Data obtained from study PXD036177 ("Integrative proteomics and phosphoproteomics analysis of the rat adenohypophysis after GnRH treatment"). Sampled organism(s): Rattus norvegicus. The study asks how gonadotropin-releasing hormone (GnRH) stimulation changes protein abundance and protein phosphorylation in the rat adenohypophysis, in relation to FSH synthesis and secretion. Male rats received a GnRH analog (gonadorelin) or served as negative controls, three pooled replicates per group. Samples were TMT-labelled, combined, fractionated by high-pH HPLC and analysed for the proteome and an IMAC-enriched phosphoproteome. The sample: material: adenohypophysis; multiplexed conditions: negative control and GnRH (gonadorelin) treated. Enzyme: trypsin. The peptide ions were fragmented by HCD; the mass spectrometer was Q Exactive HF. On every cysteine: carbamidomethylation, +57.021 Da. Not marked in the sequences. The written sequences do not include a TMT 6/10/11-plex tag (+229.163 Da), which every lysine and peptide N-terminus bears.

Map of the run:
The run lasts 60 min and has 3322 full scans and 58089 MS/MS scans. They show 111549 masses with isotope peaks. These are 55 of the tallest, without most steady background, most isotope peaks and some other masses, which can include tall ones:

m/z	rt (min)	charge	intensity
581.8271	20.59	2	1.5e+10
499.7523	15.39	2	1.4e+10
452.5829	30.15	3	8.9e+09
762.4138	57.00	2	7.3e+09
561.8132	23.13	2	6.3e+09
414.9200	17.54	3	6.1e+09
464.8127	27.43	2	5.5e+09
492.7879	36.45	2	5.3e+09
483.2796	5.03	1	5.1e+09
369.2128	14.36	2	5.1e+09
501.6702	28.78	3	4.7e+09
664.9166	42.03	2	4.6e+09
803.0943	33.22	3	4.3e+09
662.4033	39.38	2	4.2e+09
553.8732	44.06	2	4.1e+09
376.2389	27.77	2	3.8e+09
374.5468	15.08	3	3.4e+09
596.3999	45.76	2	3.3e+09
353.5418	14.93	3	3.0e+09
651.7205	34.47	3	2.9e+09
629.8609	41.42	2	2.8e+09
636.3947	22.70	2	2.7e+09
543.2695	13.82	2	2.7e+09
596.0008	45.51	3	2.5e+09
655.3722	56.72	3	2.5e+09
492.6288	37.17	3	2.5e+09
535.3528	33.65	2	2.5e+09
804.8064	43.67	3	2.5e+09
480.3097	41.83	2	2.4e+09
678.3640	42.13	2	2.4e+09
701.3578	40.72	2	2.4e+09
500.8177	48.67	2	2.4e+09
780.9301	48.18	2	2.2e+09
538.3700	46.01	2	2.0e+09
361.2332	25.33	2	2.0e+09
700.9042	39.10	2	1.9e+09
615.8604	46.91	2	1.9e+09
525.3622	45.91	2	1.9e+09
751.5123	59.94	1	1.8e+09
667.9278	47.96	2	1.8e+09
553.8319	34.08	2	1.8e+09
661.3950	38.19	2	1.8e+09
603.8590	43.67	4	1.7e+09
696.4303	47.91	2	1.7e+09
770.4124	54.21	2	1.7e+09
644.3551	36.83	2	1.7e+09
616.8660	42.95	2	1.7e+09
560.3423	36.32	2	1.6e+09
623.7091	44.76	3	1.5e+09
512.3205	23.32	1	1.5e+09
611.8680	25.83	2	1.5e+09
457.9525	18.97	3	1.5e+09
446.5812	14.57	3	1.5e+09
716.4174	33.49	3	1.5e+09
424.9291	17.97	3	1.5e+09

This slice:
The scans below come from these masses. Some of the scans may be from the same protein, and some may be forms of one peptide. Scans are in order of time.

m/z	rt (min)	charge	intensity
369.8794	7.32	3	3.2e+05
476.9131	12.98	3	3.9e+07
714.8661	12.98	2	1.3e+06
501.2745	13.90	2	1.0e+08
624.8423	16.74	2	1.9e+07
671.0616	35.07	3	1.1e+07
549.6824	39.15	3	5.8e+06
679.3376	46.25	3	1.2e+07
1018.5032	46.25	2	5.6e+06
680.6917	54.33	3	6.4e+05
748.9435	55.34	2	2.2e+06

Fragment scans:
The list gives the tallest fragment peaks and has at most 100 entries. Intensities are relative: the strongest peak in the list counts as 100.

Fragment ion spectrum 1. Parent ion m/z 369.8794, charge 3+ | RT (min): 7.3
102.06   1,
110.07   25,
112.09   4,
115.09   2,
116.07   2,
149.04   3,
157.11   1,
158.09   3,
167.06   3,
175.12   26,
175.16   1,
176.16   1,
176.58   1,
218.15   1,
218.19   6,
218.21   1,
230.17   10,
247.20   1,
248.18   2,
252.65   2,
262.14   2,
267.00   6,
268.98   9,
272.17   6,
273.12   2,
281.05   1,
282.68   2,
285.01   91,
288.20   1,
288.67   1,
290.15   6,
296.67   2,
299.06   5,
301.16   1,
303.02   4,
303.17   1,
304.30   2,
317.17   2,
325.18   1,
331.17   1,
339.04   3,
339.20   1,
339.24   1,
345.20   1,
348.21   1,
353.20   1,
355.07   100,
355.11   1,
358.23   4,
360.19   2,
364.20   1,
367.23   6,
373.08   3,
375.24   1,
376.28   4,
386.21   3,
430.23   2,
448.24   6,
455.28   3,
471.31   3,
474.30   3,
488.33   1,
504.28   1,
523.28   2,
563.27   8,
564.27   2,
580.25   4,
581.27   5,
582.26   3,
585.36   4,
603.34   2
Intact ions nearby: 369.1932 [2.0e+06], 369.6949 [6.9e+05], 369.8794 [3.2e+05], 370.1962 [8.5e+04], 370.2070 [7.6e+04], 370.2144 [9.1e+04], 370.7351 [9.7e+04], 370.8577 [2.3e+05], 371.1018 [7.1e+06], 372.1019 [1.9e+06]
Annotated peaks: 175.12 -> y(1); 272.17 -> y(2); 386.21 -> y(3); 523.28 -> y(4); 262.14 -> y(4)++; 358.23 -> b(1); 471.31 -> b(2); 585.36 -> b(3); 157.11 -> y(1)-H2O; 158.09 -> y(1)-NH3; 353.20 -> b(4)-NH3++; 364.20 -> precursor-NH3+++; 110.07 -> imm(H); 112.09 -> imm(R-NH3); 230.17 -> tag ion
Peptide call: QLNHNPR (prob. 0.99)
Source protein: Probable ATP-dependent RNA helicase DHX40 (Dhx40, Q5XI69)

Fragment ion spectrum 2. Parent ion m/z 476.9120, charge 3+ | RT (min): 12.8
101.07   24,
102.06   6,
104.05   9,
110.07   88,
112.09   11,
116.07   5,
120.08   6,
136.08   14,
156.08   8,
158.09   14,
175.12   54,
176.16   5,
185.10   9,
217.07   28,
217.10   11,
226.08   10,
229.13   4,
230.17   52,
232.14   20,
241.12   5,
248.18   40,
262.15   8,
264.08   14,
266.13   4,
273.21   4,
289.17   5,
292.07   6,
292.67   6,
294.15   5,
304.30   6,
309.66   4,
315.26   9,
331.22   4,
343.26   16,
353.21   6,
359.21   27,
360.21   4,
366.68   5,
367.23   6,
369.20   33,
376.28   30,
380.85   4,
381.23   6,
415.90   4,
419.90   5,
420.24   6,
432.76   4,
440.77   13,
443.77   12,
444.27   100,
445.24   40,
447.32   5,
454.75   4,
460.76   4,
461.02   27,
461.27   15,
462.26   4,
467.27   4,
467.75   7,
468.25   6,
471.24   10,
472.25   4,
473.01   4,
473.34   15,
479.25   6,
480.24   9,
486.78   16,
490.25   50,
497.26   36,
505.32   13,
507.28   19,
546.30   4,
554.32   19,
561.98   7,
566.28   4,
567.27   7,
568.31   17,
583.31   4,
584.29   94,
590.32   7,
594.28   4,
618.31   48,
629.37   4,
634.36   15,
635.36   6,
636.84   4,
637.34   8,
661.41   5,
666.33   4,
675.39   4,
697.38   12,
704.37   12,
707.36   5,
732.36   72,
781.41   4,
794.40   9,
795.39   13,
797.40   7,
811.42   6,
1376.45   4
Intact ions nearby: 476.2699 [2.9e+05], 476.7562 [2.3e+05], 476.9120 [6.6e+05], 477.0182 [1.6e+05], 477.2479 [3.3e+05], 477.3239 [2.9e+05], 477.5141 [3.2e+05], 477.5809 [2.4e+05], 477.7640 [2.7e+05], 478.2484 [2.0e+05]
Annotated peaks: 175.12 -> y(1); 232.14 -> y(2); 369.20 -> y(3); 185.10 -> y(3)++; 497.26 -> y(4); 584.29 -> y(5); 697.38 -> y(6); 811.42 -> y(7); 359.21 -> b(1); 490.25 -> b(2); 618.31 -> b(3); 732.36 -> b(4); 158.09 -> y(1)-NH3; 479.25 -> y(4)-H2O; 480.24 -> y(4)-NH3; 566.28 -> y(5)-H2O; 567.27 -> y(5)-NH3; 331.22 -> a(1); 462.26 -> a(2); 590.32 -> a(3); 471.24 -> precursor-NH3+++; 266.13 -> internal QH; 101.07 -> imm(Q); 102.06 -> imm(E); 104.05 -> imm(M); 110.07 -> imm(H); 112.09 -> imm(R-NH3); 230.17 -> tag ion
Peptide call: EMQNLSQHGR (prob. 0.99)
Source protein: Secretory carrier-associated membrane protein 1 (Scamp1, P56603)

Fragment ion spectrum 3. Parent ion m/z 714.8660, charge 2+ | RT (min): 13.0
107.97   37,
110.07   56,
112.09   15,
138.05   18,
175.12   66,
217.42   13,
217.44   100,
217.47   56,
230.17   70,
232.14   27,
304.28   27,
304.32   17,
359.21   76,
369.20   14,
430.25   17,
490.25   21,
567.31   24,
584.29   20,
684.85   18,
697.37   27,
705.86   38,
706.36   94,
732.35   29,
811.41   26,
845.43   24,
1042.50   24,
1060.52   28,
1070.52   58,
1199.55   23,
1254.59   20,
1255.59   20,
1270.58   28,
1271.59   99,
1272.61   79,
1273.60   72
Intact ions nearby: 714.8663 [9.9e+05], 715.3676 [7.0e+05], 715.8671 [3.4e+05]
Same neutral mass as scan 2, at another charge and at about the same time. Shared peaks include scan 2's b(2), b(4), y(1), y(2), y(3), y(5), y(6) and y(7).
Annotated peaks: 175.12 -> y(1); 232.14 -> y(2); 369.20 -> y(3); 584.29 -> y(5); 697.37 -> y(6); 811.41 -> y(7); 1070.52 -> y(9); 359.21 -> b(1); 490.25 -> b(2); 732.35 -> b(4); 845.43 -> b(5); 1060.52 -> b(7); 1254.59 -> b(9); 1042.50 -> b(7)-H2O; 705.86 -> precursor-H2O++; 706.36 -> precursor-NH3++; 110.07 -> imm(H); 112.09 -> imm(R-NH3); 230.17 -> tag ion; 1255.59 -> b(9) isotope
Peptide call: EMQNLSQHGR (prob. 0.99)
Source protein: Secretory carrier-associated membrane protein 1 (Scamp1, P56603)

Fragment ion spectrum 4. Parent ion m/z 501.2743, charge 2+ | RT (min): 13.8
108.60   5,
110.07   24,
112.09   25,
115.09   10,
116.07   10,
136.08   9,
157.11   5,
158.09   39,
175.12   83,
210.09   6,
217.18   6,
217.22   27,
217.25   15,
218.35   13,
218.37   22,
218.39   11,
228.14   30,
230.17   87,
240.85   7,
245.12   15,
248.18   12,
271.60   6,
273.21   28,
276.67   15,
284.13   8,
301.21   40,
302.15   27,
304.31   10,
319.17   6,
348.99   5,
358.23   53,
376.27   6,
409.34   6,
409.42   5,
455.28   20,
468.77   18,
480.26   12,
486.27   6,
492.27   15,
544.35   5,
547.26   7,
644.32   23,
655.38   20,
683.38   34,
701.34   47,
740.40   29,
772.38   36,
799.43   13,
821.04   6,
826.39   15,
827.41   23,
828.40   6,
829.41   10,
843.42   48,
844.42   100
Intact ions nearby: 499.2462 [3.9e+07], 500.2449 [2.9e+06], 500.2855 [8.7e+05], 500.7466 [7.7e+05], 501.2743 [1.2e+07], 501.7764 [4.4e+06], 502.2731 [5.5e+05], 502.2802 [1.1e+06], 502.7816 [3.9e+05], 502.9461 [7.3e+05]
Annotated peaks: 175.12 -> y(1); 319.17 -> y(3); 547.26 -> y(5); 644.32 -> y(6); 701.34 -> y(7); 301.21 -> b(1); 358.23 -> b(2); 455.28 -> b(3); 683.38 -> b(5); 740.40 -> b(6); 157.11 -> y(1)-H2O; 158.09 -> y(1)-NH3; 245.12 -> y(2)-NH3; 302.15 -> y(3)-NH3; 273.21 -> a(1); 655.38 -> a(5); 492.27 -> precursor-H2O++; 112.09 -> imm(R-NH3); 230.17 -> tag ion
Peptide call: AGPPMGSR (prob. 0.99)
Source protein: Eukaryotic translation initiation factor 4H (Eif4h, Q5XI72)

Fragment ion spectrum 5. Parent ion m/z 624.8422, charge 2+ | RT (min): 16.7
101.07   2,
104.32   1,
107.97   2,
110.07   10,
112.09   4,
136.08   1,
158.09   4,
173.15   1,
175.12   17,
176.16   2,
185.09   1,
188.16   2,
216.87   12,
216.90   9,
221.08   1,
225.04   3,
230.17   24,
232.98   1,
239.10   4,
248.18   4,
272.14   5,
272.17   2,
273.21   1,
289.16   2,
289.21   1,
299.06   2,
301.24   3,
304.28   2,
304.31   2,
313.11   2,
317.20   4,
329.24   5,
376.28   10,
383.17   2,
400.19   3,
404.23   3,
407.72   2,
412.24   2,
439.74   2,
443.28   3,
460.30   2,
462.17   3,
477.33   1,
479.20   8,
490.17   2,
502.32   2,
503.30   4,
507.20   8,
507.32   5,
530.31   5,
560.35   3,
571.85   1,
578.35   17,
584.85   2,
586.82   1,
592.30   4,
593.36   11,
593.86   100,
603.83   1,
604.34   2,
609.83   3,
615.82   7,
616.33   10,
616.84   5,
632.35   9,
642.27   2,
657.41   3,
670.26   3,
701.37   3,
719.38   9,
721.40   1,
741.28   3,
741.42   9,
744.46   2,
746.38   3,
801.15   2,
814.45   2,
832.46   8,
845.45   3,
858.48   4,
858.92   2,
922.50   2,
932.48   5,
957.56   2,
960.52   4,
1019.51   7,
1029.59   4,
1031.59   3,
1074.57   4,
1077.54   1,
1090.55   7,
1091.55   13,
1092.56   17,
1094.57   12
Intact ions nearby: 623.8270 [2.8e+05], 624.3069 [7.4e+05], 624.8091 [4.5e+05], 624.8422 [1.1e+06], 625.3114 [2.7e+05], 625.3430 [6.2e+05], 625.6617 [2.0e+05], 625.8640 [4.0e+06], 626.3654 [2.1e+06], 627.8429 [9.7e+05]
Annotated peaks: 175.12 -> y(1); 289.16 -> y(2); 530.31 -> y(4); 746.38 -> y(6); 845.45 -> y(7); 932.48 -> y(8); 317.20 -> b(1); 404.23 -> b(2); 503.30 -> b(3); 632.35 -> b(4); 719.38 -> b(5); 832.46 -> b(6); 960.52 -> b(7); 1074.57 -> b(8); 158.09 -> y(1)-NH3; 272.14 -> y(2)-NH3; 400.19 -> y(3)-NH3; 701.37 -> b(5)-H2O; 814.45 -> b(6)-H2O; 289.21 -> a(1); 616.33 -> precursor-NH3++; 101.07 -> imm(Q); 112.09 -> imm(R-NH3); 230.17 -> tag ion
Peptide call: SSVESLQNR (prob. 0.99)
Source protein: TNF receptor-associated factor (Traf3, A0A0G2K7X2)

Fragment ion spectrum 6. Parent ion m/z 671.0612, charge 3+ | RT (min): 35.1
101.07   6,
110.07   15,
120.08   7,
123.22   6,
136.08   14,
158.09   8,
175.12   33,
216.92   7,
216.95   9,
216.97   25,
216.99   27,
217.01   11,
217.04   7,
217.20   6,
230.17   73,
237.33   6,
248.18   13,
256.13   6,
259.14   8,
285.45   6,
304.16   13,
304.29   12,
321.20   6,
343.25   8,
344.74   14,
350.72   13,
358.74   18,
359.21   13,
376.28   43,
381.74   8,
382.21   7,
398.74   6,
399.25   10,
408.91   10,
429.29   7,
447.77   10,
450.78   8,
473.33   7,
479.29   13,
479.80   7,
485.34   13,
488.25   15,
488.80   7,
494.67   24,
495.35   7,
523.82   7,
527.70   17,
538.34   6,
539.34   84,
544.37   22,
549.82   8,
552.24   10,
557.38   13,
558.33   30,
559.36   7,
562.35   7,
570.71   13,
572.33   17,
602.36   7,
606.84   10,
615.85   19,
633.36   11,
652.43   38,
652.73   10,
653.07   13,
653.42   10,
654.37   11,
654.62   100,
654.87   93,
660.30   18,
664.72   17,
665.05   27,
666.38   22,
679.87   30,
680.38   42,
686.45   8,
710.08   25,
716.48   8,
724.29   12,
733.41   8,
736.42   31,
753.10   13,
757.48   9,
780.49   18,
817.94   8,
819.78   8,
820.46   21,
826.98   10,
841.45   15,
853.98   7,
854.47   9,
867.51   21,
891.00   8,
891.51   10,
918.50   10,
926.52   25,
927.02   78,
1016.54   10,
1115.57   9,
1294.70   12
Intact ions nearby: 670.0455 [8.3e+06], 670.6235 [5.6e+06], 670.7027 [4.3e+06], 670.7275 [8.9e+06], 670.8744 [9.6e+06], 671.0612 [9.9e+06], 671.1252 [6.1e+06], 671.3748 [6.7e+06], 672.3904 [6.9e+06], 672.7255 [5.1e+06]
Annotated peaks: 376.28 -> y(1); 539.34 -> y(2); 652.43 -> y(3); 780.49 -> y(4); 867.51 -> y(5); 1294.70 -> y(9); 359.21 -> b(1); 716.48 -> b(2); 358.74 -> b(2)++; 450.78 -> b(4)++; 479.29 -> b(5)++; 572.33 -> b(6)++; 615.85 -> b(7)++; 679.87 -> b(8)++; 736.42 -> b(9)++; 817.94 -> b(10)++; 606.84 -> b(7)-H2O++; 664.72 -> precursor-H2O+++; 665.05 -> precursor-NH3+++; 101.07 -> imm(Q); 136.08 -> imm(Y); 230.17 -> tag ion; 680.38 -> b(8)++ isotope
Peptide call: EKPSGWSQIYK with an M+1 precursor (prob. 0.99)
Source protein: BRCA1 interacting helicase 1 (Ints2, A0A096MJ28)

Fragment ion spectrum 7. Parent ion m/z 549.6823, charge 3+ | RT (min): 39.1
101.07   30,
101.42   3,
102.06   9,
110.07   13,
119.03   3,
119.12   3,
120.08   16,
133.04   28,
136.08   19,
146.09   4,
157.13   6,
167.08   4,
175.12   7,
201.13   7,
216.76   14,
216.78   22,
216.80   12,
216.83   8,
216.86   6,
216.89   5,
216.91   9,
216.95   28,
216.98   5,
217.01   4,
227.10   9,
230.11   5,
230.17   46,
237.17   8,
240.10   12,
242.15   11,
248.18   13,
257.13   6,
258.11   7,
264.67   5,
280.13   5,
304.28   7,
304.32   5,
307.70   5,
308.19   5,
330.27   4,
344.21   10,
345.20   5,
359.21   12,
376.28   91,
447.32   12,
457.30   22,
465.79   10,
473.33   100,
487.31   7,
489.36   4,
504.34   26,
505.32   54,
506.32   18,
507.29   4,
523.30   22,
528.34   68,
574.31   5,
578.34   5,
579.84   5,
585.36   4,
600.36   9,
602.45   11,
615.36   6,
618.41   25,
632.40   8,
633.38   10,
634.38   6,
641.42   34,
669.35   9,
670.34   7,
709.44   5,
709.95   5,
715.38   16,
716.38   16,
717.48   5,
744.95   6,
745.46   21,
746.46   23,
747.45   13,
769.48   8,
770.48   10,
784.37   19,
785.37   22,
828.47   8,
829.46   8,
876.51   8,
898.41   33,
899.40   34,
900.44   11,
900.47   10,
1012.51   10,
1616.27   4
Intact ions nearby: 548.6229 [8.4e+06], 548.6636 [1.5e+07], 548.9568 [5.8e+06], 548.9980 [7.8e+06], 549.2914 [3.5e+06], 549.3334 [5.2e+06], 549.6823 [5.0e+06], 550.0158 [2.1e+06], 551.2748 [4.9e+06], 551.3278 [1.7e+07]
Annotated peaks: 376.28 -> y(1); 489.36 -> y(2); 602.45 -> y(3); 717.48 -> y(4); 345.20 -> b(1); 465.79 -> b(4)++; 523.30 -> b(5)++; 579.84 -> b(6)++; 230.17 -> tag ion
Peptide call: DLKDDLIK (prob. 0.70)
Source protein: CDK2-associated and cullin domain-containing protein 1 (Cacul1, Q5XI53), if the peptide is right

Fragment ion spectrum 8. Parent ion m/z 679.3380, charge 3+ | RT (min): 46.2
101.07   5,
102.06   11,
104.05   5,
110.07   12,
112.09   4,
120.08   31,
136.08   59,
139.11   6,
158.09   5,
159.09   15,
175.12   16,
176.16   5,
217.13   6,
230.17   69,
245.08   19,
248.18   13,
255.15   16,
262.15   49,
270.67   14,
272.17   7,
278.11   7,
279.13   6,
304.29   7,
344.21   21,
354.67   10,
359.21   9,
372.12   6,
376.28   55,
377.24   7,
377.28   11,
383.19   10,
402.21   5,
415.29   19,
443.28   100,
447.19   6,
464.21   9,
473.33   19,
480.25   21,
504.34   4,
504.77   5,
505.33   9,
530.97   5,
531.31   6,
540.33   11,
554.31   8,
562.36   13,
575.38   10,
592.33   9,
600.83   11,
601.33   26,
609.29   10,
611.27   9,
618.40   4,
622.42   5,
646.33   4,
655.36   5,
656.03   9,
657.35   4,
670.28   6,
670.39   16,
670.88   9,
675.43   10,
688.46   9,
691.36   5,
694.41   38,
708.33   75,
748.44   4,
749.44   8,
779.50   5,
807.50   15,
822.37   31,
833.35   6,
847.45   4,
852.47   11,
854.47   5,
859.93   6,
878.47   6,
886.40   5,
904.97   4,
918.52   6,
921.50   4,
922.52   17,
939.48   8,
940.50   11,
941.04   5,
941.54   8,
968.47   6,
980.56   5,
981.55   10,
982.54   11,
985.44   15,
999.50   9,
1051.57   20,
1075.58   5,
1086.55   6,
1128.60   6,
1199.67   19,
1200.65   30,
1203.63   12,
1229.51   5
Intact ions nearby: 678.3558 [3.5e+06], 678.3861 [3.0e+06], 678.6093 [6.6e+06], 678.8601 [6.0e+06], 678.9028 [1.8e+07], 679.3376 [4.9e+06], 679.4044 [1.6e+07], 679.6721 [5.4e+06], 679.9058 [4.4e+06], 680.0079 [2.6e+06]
Annotated peaks: 175.12 -> y(1); 262.15 -> y(2); 464.21 -> y(4); 611.27 -> y(5); 708.33 -> y(6); 354.67 -> y(6)++; 822.37 -> y(7); 985.44 -> y(8); 1229.51 -> y(10); 344.21 -> b(1); 443.28 -> b(2); 540.33 -> b(3); 694.41 -> b(5); 807.50 -> b(6); 922.52 -> b(7); 1051.57 -> b(8); 158.09 -> y(1)-NH3; 447.19 -> y(4)-NH3; 415.29 -> a(2); 779.50 -> a(6); 245.08 -> internal DE; 278.11 -> internal YN; 383.19 -> internal PGLD; 480.25 -> internal PPGLD; 609.29 -> internal PPGLDE; 102.06 -> imm(E); 112.09 -> imm(R-NH3); 120.08 -> imm(F); 136.08 -> imm(Y); 230.17 -> tag ion
Peptide call: NVPPGLDEYNPFSDSR (prob. 0.99)
Source protein: Secretory carrier-associated membrane protein 1 (Scamp1, P56603)

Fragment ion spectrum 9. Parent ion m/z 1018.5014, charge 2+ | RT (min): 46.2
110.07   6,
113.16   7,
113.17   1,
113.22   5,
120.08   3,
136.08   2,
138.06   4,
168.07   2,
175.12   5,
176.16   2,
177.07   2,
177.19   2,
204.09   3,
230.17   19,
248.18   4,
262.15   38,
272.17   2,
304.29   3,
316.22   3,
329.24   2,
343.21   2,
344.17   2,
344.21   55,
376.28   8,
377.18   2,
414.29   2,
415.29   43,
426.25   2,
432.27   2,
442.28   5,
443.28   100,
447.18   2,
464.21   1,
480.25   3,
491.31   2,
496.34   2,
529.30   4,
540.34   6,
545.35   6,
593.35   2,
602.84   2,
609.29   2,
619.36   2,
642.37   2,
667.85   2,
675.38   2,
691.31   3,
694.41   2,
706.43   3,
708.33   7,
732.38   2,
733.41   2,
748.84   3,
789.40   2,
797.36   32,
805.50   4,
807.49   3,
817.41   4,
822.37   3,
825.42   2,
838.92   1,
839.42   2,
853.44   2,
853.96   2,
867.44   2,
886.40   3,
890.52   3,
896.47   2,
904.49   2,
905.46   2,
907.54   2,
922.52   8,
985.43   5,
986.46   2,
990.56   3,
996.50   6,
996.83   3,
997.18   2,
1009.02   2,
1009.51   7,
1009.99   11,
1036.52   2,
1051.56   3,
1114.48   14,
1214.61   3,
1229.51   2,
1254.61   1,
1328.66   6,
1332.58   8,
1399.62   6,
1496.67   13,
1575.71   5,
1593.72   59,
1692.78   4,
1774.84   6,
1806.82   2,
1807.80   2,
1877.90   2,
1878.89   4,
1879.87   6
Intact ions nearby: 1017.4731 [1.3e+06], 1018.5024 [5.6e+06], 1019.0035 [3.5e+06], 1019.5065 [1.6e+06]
The same neutral mass as scan 8, at another charge and at about the same time. Recurring here: that scan's b(8), y(1), y(2), y(4), y(6), y(7), y(8) and y(10).
Annotated peaks: 175.12 -> y(1); 262.15 -> y(2); 377.18 -> y(3); 464.21 -> y(4); 708.33 -> y(6); 822.37 -> y(7); 985.43 -> y(8); 1114.48 -> y(9); 1229.51 -> y(10); 1399.62 -> y(12); 1496.67 -> y(13); 748.84 -> y(13)++; 1593.72 -> y(14); 797.36 -> y(14)++; 1692.78 -> y(15); 344.21 -> b(1); 443.28 -> b(2); 540.34 -> b(3); 694.41 -> b(5); 807.49 -> b(6); 922.52 -> b(7); 1051.56 -> b(8); 1328.66 -> b(10); 1774.84 -> b(14); 447.18 -> y(4)-NH3; 691.31 -> y(6)-NH3; 1575.71 -> y(14)-H2O; 316.22 -> a(1); 415.29 -> a(2); 1009.99 -> precursor-NH3++; 480.25 -> internal PPGLD; 609.29 -> internal PPGLDE; 120.08 -> imm(F); 136.08 -> imm(Y); 230.17 -> tag ion
Peptide call: NVPPGLDEYNPFSDSR (prob. 0.99)
Source protein: Secretory carrier-associated membrane protein 1 (Scamp1, P56603)

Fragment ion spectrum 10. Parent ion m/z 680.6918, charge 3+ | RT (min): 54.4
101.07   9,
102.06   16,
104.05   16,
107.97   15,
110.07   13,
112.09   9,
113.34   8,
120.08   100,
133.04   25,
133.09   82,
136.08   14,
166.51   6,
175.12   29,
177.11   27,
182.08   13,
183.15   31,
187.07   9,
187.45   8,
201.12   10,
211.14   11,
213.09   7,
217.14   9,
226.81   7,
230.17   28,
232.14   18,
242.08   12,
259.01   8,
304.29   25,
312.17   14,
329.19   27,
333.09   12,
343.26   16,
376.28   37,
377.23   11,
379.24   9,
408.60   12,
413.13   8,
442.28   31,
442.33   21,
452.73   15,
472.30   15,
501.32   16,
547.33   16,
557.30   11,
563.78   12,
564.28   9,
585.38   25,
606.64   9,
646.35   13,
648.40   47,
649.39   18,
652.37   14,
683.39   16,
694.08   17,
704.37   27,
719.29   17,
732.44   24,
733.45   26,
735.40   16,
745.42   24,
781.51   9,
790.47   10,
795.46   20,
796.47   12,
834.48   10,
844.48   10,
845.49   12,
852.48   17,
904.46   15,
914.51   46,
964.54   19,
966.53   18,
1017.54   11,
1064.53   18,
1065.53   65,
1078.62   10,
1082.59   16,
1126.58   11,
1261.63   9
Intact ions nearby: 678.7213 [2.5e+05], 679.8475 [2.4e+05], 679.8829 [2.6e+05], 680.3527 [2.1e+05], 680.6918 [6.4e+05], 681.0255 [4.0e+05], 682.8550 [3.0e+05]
Annotated peaks: 175.12 -> y(1); 232.14 -> y(2); 329.19 -> y(3); 442.28 -> y(4); 557.30 -> y(5); 704.37 -> y(6); 914.51 -> y(8); 343.26 -> b(1); 501.32 -> b(3); 648.40 -> b(4); 795.46 -> b(5); 852.48 -> b(6); 966.53 -> b(7); 312.17 -> y(3)-NH3; 834.48 -> b(6)-H2O; 112.09 -> imm(R-NH3); 120.08 -> imm(F); 133.04 -> imm(C(cam)); 230.17 -> tag ion
Peptide call: LSAFFGNCPIFDIPGR (prob. 0.99)
Source protein: Probable ATP-dependent RNA helicase DHX40 (Dhx40, Q5XI69)

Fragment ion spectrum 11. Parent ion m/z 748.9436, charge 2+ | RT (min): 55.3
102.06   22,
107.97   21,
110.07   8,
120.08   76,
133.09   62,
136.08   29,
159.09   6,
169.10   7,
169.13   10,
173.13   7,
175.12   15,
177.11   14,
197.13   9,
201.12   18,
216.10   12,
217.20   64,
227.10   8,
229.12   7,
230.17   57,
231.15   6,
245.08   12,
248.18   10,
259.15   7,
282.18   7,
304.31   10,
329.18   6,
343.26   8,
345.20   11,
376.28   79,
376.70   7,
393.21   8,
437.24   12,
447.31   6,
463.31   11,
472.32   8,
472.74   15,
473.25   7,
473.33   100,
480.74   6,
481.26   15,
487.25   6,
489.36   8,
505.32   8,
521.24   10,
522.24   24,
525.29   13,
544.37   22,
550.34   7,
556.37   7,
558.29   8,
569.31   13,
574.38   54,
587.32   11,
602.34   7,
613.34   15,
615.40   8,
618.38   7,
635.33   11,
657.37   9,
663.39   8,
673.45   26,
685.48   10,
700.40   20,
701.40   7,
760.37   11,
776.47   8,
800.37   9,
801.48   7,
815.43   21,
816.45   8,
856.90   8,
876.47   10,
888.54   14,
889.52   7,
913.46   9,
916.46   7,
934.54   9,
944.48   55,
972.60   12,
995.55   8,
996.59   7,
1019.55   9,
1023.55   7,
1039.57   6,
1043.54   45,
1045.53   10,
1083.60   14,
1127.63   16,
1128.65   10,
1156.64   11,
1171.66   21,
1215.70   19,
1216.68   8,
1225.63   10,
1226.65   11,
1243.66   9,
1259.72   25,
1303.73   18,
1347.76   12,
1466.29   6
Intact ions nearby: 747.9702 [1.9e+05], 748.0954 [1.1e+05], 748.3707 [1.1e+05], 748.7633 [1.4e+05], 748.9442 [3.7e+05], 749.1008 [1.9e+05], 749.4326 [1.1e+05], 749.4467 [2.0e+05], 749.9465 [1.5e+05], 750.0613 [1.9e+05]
Annotated peaks: -
Peptide call: none found

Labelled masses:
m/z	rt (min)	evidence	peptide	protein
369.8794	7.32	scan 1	QLNHNPR	Dhx40
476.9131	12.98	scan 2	EMQNLSQHGR	Scamp1
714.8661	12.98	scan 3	EMQNLSQHGR	Scamp1
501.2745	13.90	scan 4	AGPPMGSR	Eif4h
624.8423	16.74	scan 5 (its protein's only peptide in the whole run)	SSVESLQNR	Traf3 (rests on one peptide)
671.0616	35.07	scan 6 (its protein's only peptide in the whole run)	EKPSGWSQIYK with an M+1 precursor	Ints2 (rests on one peptide)
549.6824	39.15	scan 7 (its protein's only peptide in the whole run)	DLKDDLIK (uncertain)	Cacul1, if the peptide is right (rests on one peptide)
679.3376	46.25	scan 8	NVPPGLDEYNPFSDSR	Scamp1
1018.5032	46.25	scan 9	NVPPGLDEYNPFSDSR	Scamp1
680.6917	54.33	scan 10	LSAFFGNCPIFDIPGR	Dhx40
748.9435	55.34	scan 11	no label	-

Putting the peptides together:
- Scans 1 and 10: 2 peptides of Probable ATP-dependent RNA helicase DHX40 (Dhx40, Q5XI69). These scans cover residues 218-233 and 368-374 of its 779 residues.
- Scans 2, 3, 8 and 9: 2 peptides of Secretory carrier-associated membrane protein 1 (Scamp1, P56603). These scans cover residues 29-44 and 107-116 of its 338 residues.